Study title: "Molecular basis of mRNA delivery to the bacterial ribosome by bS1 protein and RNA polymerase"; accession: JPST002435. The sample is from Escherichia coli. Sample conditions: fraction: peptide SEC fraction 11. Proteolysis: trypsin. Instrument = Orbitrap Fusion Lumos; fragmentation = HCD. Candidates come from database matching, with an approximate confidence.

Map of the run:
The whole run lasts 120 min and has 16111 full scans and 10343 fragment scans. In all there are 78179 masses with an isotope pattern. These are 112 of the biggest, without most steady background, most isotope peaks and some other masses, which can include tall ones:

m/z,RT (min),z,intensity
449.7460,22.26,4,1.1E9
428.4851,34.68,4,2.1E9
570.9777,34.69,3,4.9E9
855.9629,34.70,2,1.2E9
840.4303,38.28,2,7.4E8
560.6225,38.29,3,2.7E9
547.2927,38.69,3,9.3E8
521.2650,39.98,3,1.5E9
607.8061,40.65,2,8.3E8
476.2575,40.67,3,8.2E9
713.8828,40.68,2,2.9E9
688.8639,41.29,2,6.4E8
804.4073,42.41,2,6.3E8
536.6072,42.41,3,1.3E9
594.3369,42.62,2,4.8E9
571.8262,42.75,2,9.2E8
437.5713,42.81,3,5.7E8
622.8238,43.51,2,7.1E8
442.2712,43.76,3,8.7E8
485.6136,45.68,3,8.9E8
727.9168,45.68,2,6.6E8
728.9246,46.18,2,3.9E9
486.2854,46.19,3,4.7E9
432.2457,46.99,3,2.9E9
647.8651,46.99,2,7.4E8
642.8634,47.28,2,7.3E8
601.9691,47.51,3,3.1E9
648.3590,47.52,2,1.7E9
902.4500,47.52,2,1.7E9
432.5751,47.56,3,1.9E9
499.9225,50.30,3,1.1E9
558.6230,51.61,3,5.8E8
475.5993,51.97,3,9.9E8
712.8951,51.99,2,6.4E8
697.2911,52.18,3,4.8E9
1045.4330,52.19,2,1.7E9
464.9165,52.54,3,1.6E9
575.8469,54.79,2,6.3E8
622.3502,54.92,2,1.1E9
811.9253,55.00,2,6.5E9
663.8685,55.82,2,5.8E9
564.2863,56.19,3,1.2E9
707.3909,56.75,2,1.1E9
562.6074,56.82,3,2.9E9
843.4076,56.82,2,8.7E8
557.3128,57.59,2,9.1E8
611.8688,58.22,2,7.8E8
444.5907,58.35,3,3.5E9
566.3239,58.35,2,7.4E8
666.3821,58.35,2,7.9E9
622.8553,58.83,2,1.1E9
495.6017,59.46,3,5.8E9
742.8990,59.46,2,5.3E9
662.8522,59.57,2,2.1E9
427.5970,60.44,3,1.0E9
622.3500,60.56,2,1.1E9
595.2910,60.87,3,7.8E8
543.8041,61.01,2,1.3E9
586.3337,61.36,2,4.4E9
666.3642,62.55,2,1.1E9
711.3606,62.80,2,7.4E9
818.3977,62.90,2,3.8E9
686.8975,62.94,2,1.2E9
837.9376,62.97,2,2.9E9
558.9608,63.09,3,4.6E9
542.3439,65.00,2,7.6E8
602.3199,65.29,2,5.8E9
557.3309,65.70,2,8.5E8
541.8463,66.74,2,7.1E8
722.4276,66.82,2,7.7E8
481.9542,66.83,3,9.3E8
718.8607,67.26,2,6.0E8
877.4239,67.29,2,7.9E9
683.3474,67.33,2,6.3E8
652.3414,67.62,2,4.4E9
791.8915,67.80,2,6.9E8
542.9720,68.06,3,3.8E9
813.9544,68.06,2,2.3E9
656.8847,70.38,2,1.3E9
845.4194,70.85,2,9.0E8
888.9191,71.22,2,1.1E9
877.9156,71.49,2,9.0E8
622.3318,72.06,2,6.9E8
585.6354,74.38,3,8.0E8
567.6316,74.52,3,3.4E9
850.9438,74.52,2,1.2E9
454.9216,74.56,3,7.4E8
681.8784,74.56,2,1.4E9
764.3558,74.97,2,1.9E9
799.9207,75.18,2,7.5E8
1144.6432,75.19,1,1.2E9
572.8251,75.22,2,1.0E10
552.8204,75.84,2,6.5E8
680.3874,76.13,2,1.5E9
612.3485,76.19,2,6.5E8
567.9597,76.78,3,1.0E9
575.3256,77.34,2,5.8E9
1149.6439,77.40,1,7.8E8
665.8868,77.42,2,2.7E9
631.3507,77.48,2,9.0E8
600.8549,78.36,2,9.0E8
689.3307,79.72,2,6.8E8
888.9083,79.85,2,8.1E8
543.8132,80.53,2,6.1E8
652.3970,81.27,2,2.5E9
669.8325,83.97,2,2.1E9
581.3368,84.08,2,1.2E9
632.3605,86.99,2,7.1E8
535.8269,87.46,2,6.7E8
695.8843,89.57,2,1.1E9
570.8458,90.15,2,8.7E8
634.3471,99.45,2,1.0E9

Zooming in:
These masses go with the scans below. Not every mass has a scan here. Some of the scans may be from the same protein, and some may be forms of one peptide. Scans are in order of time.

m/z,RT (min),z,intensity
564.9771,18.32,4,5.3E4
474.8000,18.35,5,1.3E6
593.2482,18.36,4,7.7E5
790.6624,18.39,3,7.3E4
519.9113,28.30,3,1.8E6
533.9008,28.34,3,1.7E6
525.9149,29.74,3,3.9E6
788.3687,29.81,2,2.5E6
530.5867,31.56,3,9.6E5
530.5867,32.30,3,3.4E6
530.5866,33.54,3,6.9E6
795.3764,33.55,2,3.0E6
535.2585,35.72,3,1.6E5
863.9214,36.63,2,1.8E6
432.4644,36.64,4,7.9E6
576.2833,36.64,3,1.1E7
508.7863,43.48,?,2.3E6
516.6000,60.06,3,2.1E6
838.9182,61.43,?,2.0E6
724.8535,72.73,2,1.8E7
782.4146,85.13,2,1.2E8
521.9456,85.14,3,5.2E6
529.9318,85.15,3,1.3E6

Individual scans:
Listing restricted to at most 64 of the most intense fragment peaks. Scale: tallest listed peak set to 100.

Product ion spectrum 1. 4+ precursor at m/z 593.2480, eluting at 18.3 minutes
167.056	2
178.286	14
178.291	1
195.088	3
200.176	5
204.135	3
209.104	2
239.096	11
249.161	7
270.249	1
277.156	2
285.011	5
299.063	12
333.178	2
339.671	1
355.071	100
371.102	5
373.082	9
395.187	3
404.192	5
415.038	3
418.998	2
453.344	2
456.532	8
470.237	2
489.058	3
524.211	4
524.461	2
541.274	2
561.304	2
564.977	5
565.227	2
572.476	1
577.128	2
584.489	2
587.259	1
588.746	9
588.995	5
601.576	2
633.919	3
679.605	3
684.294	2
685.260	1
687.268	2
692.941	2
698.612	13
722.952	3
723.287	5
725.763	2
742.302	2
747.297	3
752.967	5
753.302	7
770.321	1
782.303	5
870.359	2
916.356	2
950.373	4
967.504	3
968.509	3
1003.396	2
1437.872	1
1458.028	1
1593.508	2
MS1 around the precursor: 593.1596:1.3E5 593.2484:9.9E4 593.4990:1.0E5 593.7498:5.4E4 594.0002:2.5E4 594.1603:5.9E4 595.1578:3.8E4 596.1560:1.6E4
Sequences that fit:
#1 LYGHC[Carbamidomethyl]AEGDC[Carbamidomethyl]REDEHAHEGK (near certain, 99%)
From: Ferric uptake regulation protein (fur, P0A9B1)
Matched peaks: 204.135 [y2] | 333.178 [y3] | 470.237 [y4] | 541.274 [y5] | 339.671 [y6^2] | 404.192 [y7^2] | 684.294 [y11^2] | 456.532 [y11^3] | 770.321 [y13^2] | 870.359 [y15^2] | 950.373 [y16^2] | 633.919 [y16^3] | 679.605 [y17^3] | 698.612 [y18^3] | 524.211 [y18^4] | 752.967 [y19^3] | 564.977 [y19^4] | 277.156 [b2] | 1003.396 [b9] | 782.303 [b13^2] | 722.952 [b18^3] | 395.187 [y7-H2O^2] | 249.161 [a2] | 588.746 [prec-H2O^4] | 588.995 [prec-NH3^4] | 524.461 [y18^4 13C] | 565.227 [y19^4 13C] | 723.287 [b18^3 13C] | 753.302 [y19^3 13C]

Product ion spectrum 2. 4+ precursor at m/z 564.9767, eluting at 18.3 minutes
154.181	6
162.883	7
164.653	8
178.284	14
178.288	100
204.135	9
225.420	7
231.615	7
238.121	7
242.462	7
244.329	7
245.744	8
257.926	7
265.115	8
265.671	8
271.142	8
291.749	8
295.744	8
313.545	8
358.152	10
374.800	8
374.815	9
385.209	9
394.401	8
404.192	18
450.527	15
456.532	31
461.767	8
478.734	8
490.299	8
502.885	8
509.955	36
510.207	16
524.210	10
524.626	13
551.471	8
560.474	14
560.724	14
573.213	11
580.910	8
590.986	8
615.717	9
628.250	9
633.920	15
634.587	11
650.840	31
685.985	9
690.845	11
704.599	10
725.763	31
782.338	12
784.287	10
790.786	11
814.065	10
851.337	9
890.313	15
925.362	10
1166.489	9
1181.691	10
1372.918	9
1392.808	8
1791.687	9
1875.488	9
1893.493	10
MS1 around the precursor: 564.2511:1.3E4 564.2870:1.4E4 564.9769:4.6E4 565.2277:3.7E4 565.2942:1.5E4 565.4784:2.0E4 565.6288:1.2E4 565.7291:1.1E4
Against scan 1, the neutral mass is about 113.09 Da lighter. The peaks in common include that scan's y2, y7^2, y11^3, y16^3 and y18^4. Shifted by that mass, divided by the ion's charge: scan 1's b9 to 890.313 (b8 here), b13^2 to 725.763 (b12^2 here).
Sequences that fit:
#1 YGHC[Carbamidomethyl]AEGDC[Carbamidomethyl]REDEHAHEGK (toss-up, 55%)
From: Ferric uptake regulation protein (fur, P0A9B1), if the peptide is right
Matched peaks: 204.135 [y2] | 271.142 [y5^2] | 404.192 [y7^2] | 456.532 [y11^3] | 633.920 [y16^3] | 509.955 [y17^4] | 524.210 [y18^4] | 358.152 [b3] | 890.313 [b8] | 725.763 [b12^2] | 560.474 [prec-H2O^4] | 560.724 [prec-NH3^4] | 510.207 [y17^4 13C]

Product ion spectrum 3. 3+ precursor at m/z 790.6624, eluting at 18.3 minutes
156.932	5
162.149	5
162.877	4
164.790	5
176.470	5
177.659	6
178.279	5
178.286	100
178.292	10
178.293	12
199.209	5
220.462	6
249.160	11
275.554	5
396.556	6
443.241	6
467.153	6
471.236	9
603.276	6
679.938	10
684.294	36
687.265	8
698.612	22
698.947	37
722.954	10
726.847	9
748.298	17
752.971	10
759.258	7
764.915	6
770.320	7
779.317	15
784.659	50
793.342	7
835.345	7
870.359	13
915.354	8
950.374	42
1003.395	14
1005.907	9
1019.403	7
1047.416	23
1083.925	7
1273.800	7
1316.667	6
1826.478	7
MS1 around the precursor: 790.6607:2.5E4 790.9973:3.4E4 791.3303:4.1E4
The same neutral mass as scan 1, in a different charge state and at about the same time. The peaks in common include scan 1's b9, y11^2, y13^2, y15^2, y16^2, y18^3 and y19^3.
Sequences that fit:
#1 LYGHC[Carbamidomethyl]AEGDC[Carbamidomethyl]REDEHAHEGK (very likely, 90%)
From: Ferric uptake regulation protein (fur, P0A9B1)
Matched peaks: 684.294 [y11^2] | 770.320 [y13^2] | 870.359 [y15^2] | 950.374 [y16^2] | 1047.416 [y18^2] | 698.612 [y18^3] | 752.971 [y19^3] | 471.236 [b4] | 1003.395 [b9] | 915.354 [b15^2] | 1019.403 [b17^2] | 1083.925 [b18^2] | 249.160 [a2] | 443.241 [a4] | 784.659 [prec-H2O^3] | 698.947 [y18^3 13C]

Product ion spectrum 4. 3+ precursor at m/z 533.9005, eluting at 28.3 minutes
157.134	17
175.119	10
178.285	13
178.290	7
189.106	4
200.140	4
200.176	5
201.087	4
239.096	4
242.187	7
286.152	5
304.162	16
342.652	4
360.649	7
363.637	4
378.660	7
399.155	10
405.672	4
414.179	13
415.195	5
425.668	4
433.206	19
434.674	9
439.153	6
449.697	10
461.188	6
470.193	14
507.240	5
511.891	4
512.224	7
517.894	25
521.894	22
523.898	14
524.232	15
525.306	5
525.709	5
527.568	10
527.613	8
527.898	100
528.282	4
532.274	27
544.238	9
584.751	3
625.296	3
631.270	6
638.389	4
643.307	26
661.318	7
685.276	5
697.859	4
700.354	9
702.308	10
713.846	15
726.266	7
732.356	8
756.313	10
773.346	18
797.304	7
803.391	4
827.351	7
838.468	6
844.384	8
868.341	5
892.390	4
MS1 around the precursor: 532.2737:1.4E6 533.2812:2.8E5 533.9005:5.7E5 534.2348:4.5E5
Sequences that fit: no confident match

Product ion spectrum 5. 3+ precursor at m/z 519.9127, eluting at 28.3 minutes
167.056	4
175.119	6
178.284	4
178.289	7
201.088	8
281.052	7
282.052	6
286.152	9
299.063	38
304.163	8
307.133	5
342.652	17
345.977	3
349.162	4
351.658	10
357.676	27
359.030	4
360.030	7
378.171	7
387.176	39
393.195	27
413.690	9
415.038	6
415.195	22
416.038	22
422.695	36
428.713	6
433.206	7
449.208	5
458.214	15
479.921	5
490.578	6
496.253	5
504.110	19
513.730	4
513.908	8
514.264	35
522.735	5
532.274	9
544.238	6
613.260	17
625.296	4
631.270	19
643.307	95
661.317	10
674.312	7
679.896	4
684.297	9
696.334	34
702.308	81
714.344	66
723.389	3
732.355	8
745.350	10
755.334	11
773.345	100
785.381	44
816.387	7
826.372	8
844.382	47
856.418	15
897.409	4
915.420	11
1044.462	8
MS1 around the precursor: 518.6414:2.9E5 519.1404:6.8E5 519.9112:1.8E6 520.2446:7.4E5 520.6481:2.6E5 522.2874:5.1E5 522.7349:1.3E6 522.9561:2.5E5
Sequences that fit:
#1 REEESAAAAEVE[Dehydrated]ER (likely, 65%)
#2 REEESAAAAEVEE[Dehydrated]R (long shot, 10%)
From: DNA-binding protein H-NS (hns, P0ACG0), if the peptide is right
Matched peaks (top candidate): 175.119 [y1] | 304.163 [y2] | 514.264 [y4] | 643.307 [y5] | 714.344 [y6] | 357.676 [y6^2] | 785.381 [y7] | 393.195 [y7^2] | 856.418 [y8] | 428.713 [y8^2] | 286.152 [b2] | 415.195 [b3] | 544.238 [b4] | 631.270 [b5] | 702.308 [b6] | 351.658 [b6^2] | 773.345 [b7] | 387.176 [b7^2] | 844.382 [b8] | 422.695 [b8^2] | 915.420 [b9] | 458.214 [b9^2] | 1044.462 [b10] | 522.735 [b10^2] | 496.253 [y4-H2O] | 625.296 [y5-H2O] | 696.334 [y6-H2O] | 349.162 [y6-NH3^2] | 613.260 [b5-H2O] | 307.133 [b5-H2O^2] | 684.297 [b6-H2O] | 342.652 [b6-H2O^2] | 755.334 [b7-H2O] | 378.171 [b7-H2O^2] | 826.372 [b8-H2O] | 413.690 [b8-H2O^2] | 897.409 [b9-H2O] | 449.208 [b9-H2O^2] | 513.730 [b10-H2O^2] | 674.312 [a6] | 745.350 [a7] | 816.387 [a8] | 513.908 [prec-H2O^3] | 201.088 [AE internal]

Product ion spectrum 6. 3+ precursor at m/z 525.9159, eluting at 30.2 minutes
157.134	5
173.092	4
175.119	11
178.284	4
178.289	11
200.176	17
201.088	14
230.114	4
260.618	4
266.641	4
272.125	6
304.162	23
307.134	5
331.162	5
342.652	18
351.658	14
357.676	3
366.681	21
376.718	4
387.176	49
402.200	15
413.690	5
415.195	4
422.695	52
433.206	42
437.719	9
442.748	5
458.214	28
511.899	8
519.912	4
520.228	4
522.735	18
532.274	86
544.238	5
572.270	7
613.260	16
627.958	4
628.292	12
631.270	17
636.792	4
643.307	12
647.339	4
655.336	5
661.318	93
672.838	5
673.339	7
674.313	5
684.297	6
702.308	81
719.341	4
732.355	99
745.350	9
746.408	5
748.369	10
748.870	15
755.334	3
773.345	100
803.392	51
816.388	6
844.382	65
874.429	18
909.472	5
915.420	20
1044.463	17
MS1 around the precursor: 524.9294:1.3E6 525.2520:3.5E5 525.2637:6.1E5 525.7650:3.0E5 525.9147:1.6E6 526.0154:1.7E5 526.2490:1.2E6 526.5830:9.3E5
Sequences that fit:
#1 REEESAAAAEVEER (near certain, 99%)
From: DNA-binding protein H-NS (hns, P0ACG0)
Matched peaks: 175.119 [y1] | 304.162 [y2] | 433.206 [y3] | 532.274 [y4] | 266.641 [y4^2] | 661.318 [y5] | 331.162 [y5^2] | 732.355 [y6] | 366.681 [y6^2] | 803.392 [y7] | 402.200 [y7^2] | 874.429 [y8] | 437.719 [y8^2] | 415.195 [b3] | 544.238 [b4] | 631.270 [b5] | 702.308 [b6] | 351.658 [b6^2] | 773.345 [b7] | 387.176 [b7^2] | 844.382 [b8] | 422.695 [b8^2] | 915.420 [b9] | 458.214 [b9^2] | 1044.463 [b10] | 522.735 [b10^2] | 572.270 [b11^2] | 636.792 [b12^2] | 643.307 [y5-H2O] | 357.676 [y6-H2O^2] | 613.260 [b5-H2O] | 307.134 [b5-H2O^2] | 684.297 [b6-H2O] | 342.652 [b6-H2O^2] | 755.334 [b7-H2O] | 413.690 [b8-H2O^2] | 674.313 [a6] | 745.350 [a7] | 816.388 [a8] | 519.912 [prec-H2O^3] | 173.092 [AE-CO internal] | 201.088 [AE internal] | 230.114 [SAA internal] | 272.125 [AAE internal]

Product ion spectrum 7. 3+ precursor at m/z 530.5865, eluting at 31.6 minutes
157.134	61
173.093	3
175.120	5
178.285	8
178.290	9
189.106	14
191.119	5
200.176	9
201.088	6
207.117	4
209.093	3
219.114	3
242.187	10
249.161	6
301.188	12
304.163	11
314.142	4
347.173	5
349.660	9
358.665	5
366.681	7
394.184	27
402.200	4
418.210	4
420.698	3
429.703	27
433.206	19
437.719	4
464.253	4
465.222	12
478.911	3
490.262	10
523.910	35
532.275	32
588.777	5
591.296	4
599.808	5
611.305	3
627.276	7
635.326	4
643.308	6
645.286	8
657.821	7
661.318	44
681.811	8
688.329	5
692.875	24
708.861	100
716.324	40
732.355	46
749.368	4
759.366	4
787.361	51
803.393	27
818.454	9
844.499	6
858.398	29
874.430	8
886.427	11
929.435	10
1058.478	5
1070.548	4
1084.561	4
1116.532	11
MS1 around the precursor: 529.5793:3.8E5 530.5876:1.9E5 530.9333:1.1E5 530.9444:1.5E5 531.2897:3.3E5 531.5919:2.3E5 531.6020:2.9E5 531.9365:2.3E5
Sequences that fit:
#1 REEE[Methyl]SAAAAEVEER (long shot, 25%)
#2 REE[Methyl]ESAAAAEVEER (long shot, 25%)
#3 RE[Methyl]EESAAAAEVEER (long shot, 25%)
#4 R[Methyl]EEESAAAAEVEER (long shot, 15%)
From: DNA-binding protein H-NS (hns, P0ACG0)
Matched peaks (top candidate): 175.120 [y1] | 304.163 [y2] | 433.206 [y3] | 532.275 [y4] | 661.318 [y5] | 732.355 [y6] | 366.681 [y6^2] | 803.393 [y7] | 402.200 [y7^2] | 874.430 [y8] | 437.719 [y8^2] | 645.286 [b5] | 716.324 [b6] | 358.665 [b6^2] | 787.361 [b7] | 394.184 [b7^2] | 858.398 [b8] | 429.703 [b8^2] | 929.435 [b9] | 465.222 [b9^2] | 1058.478 [b10] | 643.308 [y5-H2O] | 627.276 [b5-H2O] | 314.142 [b5-H2O^2] | 349.660 [b6-H2O^2] | 420.698 [b8-H2O^2] | 688.329 [a6] | 759.366 [a7] | 173.093 [AE-CO internal] | 201.088 [AE internal]

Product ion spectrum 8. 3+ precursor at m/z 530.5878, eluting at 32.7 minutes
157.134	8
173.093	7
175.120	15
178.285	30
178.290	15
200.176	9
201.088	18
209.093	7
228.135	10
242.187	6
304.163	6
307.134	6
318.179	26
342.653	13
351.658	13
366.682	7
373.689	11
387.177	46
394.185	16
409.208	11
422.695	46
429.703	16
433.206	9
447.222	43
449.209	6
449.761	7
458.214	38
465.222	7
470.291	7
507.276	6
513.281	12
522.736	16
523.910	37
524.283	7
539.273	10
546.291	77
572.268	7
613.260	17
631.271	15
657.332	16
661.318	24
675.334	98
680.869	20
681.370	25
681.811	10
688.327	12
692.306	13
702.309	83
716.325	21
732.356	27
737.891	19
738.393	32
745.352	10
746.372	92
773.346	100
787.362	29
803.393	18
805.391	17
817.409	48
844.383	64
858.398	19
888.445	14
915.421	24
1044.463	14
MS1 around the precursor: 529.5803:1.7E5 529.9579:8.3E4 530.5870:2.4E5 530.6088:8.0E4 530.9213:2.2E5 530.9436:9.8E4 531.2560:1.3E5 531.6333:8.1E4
Sequences that fit:
#1 REEESAAAAEVEE[Methyl]R (toss-up, 45%)
#2 REEESAAAAEVE[Methyl]ER (toss-up, 40%)
From: DNA-binding protein H-NS (hns, P0ACG0)
Matched peaks (top candidate): 175.120 [y1] | 318.179 [y2] | 447.222 [y3] | 546.291 [y4] | 675.334 [y5] | 746.372 [y6] | 373.689 [y6^2] | 817.409 [y7] | 409.208 [y7^2] | 888.445 [y8] | 631.271 [b5] | 702.309 [b6] | 351.658 [b6^2] | 773.346 [b7] | 387.177 [b7^2] | 844.383 [b8] | 422.695 [b8^2] | 915.421 [b9] | 458.214 [b9^2] | 1044.463 [b10] | 522.736 [b10^2] | 572.268 [b11^2] | 613.260 [b5-H2O] | 307.134 [b5-H2O^2] | 342.653 [b6-H2O^2] | 449.209 [b9-H2O^2] | 745.352 [a7] | 173.093 [AE-CO internal] | 201.088 [AE internal]

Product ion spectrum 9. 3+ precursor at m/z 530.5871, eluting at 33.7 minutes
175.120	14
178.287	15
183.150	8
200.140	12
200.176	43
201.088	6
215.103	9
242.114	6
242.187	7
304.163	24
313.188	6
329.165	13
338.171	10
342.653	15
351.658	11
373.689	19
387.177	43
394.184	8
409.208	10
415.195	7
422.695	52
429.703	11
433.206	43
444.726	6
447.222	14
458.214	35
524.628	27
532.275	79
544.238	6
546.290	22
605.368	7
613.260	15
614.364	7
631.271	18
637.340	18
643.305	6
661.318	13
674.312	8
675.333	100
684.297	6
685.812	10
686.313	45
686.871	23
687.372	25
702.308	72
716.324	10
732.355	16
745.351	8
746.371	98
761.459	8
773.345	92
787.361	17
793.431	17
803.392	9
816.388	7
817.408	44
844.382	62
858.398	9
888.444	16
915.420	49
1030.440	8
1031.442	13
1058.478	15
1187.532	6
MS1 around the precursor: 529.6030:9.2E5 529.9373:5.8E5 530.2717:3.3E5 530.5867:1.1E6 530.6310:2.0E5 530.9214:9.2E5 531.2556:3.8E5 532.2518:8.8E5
Against scan 6, this peptide measures about 14.01 Da heavier. Recurring here: scan 6's b8, b8^2, b9, b9^2, y1, y2, y3 and y4. Shifted by that mass, divided by the ion's charge: that scan's b10 to 1058.478, y5 to 675.333, y5^2 to 338.171, y6 to 746.371, y6^2 to 373.689.
Sequences that fit:
#1 REEESAAAAE[Methyl]VEER (very likely, 85%)
From: DNA-binding protein H-NS (hns, P0ACG0)
Matched peaks: 175.120 [y1] | 304.163 [y2] | 433.206 [y3] | 532.275 [y4] | 675.333 [y5] | 338.171 [y5^2] | 746.371 [y6] | 373.689 [y6^2] | 817.408 [y7] | 409.208 [y7^2] | 888.444 [y8] | 444.726 [y8^2] | 415.195 [b3] | 544.238 [b4] | 631.271 [b5] | 702.308 [b6] | 351.658 [b6^2] | 773.345 [b7] | 387.177 [b7^2] | 844.382 [b8] | 422.695 [b8^2] | 915.420 [b9] | 458.214 [b9^2] | 1058.478 [b10] | 329.165 [y5-H2O^2] | 613.260 [b5-H2O] | 684.297 [b6-H2O] | 342.653 [b6-H2O^2] | 674.312 [a6] | 745.351 [a7] | 816.388 [a8] | 215.103 [AE[Methyl] internal]

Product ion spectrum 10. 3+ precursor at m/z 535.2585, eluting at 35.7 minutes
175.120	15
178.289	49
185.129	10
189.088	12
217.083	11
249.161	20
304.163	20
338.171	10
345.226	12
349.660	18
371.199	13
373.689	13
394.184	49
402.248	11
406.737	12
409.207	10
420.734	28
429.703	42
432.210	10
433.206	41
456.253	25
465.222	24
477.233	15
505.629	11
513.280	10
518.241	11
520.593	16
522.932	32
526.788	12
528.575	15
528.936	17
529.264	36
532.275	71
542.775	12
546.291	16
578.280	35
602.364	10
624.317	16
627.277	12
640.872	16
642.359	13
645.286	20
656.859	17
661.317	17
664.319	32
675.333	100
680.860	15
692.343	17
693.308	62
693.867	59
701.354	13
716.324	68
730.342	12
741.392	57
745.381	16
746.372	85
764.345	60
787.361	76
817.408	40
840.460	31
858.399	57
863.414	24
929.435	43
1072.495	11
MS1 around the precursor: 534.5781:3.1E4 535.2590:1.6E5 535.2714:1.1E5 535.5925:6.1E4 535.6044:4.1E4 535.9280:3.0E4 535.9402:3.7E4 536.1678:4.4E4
Sequences that fit:
#1 RE[Methyl]EESAAAAE[Methyl]VEER (long shot, 25%)
#2 REE[Methyl]ESAAAAE[Methyl]VEER (long shot, 25%)
#3 REEE[Methyl]SAAAAE[Methyl]VEER (long shot, 25%)
#4 R[Methyl]EEESAAAAE[Methyl]VEER (long shot, 15%)
From: DNA-binding protein H-NS (hns, P0ACG0)
Matched peaks (top candidate): 175.120 [y1] | 304.163 [y2] | 433.206 [y3] | 532.275 [y4] | 675.333 [y5] | 338.171 [y5^2] | 746.372 [y6] | 373.689 [y6^2] | 817.408 [y7] | 409.207 [y7^2] | 645.286 [b5] | 716.324 [b6] | 787.361 [b7] | 394.184 [b7^2] | 858.399 [b8] | 429.703 [b8^2] | 929.435 [b9] | 465.222 [b9^2] | 1072.495 [b10] | 627.277 [b5-H2O] | 349.660 [b6-H2O^2] | 189.088 [ES-CO internal] | 217.083 [ES internal]

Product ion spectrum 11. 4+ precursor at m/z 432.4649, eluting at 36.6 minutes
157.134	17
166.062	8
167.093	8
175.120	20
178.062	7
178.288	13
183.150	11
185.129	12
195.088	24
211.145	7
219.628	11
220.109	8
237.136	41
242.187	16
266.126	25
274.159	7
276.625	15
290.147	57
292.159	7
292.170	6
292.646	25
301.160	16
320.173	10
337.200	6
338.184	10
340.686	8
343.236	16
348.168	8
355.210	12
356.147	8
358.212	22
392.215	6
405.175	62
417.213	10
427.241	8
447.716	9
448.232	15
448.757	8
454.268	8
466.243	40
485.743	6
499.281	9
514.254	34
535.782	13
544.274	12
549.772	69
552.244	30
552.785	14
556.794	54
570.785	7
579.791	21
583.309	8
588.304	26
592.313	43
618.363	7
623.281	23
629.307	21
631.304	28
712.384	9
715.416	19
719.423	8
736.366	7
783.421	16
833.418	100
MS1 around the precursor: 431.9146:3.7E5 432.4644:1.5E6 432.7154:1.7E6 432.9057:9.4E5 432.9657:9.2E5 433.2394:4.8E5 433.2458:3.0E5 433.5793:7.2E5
Sequences that fit:
#1 VHTQYAGHPIAFDDR (near certain, 99%)
From: Ribosomal large subunit pseudouridine synthase C (rluC, Q8X8J3)
Matched peaks: 175.120 [y1] | 290.147 [y2] | 405.175 [y3] | 552.244 [y4] | 276.625 [y4^2] | 623.281 [y5] | 736.366 [y6] | 833.418 [y7] | 417.213 [y7^2] | 485.743 [y8^2] | 514.254 [y9^2] | 549.772 [y10^2] | 631.304 [y11^2] | 348.168 [y12^4] | 237.136 [b2] | 338.184 [b3] | 466.243 [b4] | 629.307 [b5] | 447.716 [b8^2] | 552.785 [b10^2] | 588.304 [b11^2] | 320.173 [b3-H2O] | 448.232 [b4-H2O] | 544.274 [b10-NH3^2] | 579.791 [b11-NH3^2] | 157.134 [IA-CO internal] | 167.093 [GH-CO internal] | 183.150 [PI-CO internal] | 185.129 [IA internal] | 195.088 [GH internal] | 211.145 [PI internal] | 266.126 [AGH internal]

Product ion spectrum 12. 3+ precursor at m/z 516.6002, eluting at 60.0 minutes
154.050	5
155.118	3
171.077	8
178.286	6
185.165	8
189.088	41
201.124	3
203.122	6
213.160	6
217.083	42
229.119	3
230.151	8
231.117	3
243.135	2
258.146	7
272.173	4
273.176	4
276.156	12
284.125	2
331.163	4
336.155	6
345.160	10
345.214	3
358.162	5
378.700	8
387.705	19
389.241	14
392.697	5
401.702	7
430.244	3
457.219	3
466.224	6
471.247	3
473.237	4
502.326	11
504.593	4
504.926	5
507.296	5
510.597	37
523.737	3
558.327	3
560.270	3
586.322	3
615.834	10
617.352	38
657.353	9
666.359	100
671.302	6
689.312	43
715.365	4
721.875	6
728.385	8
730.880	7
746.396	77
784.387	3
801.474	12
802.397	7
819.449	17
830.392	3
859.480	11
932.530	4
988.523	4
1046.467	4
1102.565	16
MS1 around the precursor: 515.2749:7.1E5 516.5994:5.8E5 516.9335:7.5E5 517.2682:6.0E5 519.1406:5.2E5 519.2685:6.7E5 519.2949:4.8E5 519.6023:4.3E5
Sequences that fit:
#1 SETKNELEDLLEK (near certain, 99%)
From: Protein SseB (sseB, P0AFZ1)
Matched peaks: 276.156 [y2] | 389.241 [y3] | 502.326 [y4] | 617.352 [y5] | 746.396 [y6] | 859.480 [y7] | 430.244 [y7^2] | 988.523 [y8] | 1102.565 [y9] | 615.834 [y10^2] | 666.359 [y11^2] | 730.880 [y12^2] | 217.083 [b2] | 560.270 [b5] | 689.312 [b6] | 345.160 [b6^2] | 802.397 [b7] | 401.702 [b7^2] | 466.224 [b8^2] | 1046.467 [b9] | 523.737 [b9^2] | 258.146 [y2-H2O] | 728.385 [y6-H2O] | 657.353 [y11-H2O^2] | 721.875 [y12-H2O^2] | 671.302 [b6-H2O] | 336.155 [b6-H2O^2] | 784.387 [b7-H2O] | 392.697 [b7-H2O^2] | 457.219 [b8-H2O^2] | 189.088 [a2] | 510.597 [prec-H2O^3] | 201.124 [DL-CO internal] | 229.119 [DL internal] | 230.151 [TK internal] | 243.135 [EL internal] | 358.162 [LED internal] | 471.247 [LEDL internal] | 473.237 [ETKN internal]

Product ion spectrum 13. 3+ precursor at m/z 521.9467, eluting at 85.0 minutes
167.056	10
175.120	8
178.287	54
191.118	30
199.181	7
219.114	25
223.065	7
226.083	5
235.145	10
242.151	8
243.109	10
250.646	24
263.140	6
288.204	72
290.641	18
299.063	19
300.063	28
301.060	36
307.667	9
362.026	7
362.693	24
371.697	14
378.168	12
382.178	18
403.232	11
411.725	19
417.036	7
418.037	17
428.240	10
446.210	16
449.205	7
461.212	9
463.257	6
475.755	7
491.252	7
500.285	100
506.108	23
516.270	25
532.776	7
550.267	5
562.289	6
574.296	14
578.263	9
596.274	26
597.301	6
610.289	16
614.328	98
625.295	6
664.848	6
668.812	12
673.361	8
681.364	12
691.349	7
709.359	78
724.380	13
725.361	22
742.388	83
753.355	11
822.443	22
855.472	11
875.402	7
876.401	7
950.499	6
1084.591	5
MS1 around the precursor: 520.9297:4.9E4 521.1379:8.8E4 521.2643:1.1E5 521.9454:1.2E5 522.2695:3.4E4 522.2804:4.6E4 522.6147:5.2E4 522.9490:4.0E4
Sequences that fit:
#1 FAYVDILQNPDIR (near certain, 99%)
From: Glutaredoxin 4 (grxD, P0AC71)
Matched peaks: 175.120 [y1] | 288.204 [y2] | 403.232 [y3] | 500.285 [y4] | 250.646 [y4^2] | 614.328 [y5] | 307.667 [y5^2] | 742.388 [y6] | 371.697 [y6^2] | 855.472 [y7] | 428.240 [y7^2] | 673.361 [y11^2] | 219.114 [b2] | 382.178 [b3] | 596.274 [b5] | 709.359 [b6] | 822.443 [b7] | 950.499 [b8] | 597.301 [y5-NH3] | 724.380 [y6-H2O] | 725.361 [y6-NH3] | 362.693 [y6-H2O^2] | 664.848 [y11-NH3^2] | 578.263 [b5-H2O] | 691.349 [b6-H2O] | 191.118 [a2] | 681.364 [a6] | 516.270 [prec-NH3^3] | 235.145 [YV-CO internal] | 242.151 [LQ internal] | 243.109 [QN internal] | 263.140 [YV internal] | 378.168 [YVD internal] | 449.205 [AYVD internal] | 491.252 [YVDI internal]

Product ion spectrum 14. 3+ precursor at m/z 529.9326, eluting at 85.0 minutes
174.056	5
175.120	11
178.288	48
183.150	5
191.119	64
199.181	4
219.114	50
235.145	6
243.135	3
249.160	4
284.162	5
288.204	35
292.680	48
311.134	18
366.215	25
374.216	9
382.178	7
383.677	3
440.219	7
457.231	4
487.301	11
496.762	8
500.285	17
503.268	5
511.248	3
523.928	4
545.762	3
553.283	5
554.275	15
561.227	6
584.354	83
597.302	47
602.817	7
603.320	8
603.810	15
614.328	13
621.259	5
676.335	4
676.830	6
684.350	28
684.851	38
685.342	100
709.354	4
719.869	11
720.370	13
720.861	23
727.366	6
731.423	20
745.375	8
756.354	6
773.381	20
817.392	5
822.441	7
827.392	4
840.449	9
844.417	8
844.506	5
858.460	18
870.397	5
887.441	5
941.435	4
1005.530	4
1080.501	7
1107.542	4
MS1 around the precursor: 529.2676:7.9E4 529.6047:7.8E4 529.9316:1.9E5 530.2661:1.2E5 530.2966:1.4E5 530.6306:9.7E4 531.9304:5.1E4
Sequences that fit: unknown

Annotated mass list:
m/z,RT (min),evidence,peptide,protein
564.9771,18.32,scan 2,YGHC[Carbamidomethyl]AEGDC[Carbamidomethyl]REDEHAHEGK (uncertain),"fur, if the peptide is right"
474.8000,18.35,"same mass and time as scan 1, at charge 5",LYGHC[Carbamidomethyl]AEGDC[Carbamidomethyl]REDEHAHEGK,fur
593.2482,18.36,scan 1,LYGHC[Carbamidomethyl]AEGDC[Carbamidomethyl]REDEHAHEGK,fur
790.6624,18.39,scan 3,LYGHC[Carbamidomethyl]AEGDC[Carbamidomethyl]REDEHAHEGK,fur
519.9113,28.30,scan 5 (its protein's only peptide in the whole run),REEESAAAAEVE[Dehydrated]ER (uncertain),"hns, if the peptide is right (rests on one peptide)"
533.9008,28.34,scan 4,unknown,-
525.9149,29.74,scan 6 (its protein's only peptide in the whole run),REEESAAAAEVEER,hns (rests on one peptide)
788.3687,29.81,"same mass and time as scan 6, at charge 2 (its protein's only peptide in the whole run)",REEESAAAAEVEER,hns (rests on one peptide)
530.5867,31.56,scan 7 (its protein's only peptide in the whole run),REEE[Methyl]SAAAAEVEER (site uncertain),hns (rests on one peptide)
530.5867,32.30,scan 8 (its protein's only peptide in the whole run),REEESAAAAEVEE[Methyl]R (site uncertain),hns (rests on one peptide)
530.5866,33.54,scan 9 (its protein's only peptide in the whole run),REEESAAAAE[Methyl]VEER,hns (rests on one peptide)
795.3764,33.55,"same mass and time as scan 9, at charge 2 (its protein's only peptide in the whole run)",REEESAAAAE[Methyl]VEER,hns (rests on one peptide)
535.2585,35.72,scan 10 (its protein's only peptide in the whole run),RE[Methyl]EESAAAAE[Methyl]VEER (site uncertain),hns (rests on one peptide)
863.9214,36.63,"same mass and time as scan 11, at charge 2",VHTQYAGHPIAFDDR,rluC
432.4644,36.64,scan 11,VHTQYAGHPIAFDDR,rluC
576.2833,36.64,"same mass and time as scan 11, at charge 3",VHTQYAGHPIAFDDR,rluC
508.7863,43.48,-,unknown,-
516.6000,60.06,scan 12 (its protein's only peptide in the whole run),SETKNELEDLLEK,sseB (rests on one peptide)
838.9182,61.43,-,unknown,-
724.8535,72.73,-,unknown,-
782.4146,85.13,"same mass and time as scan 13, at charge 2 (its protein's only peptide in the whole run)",FAYVDILQNPDIR,grxD (rests on one peptide)
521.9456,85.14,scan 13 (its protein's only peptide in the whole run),FAYVDILQNPDIR,grxD (rests on one peptide)
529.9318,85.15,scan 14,unknown,-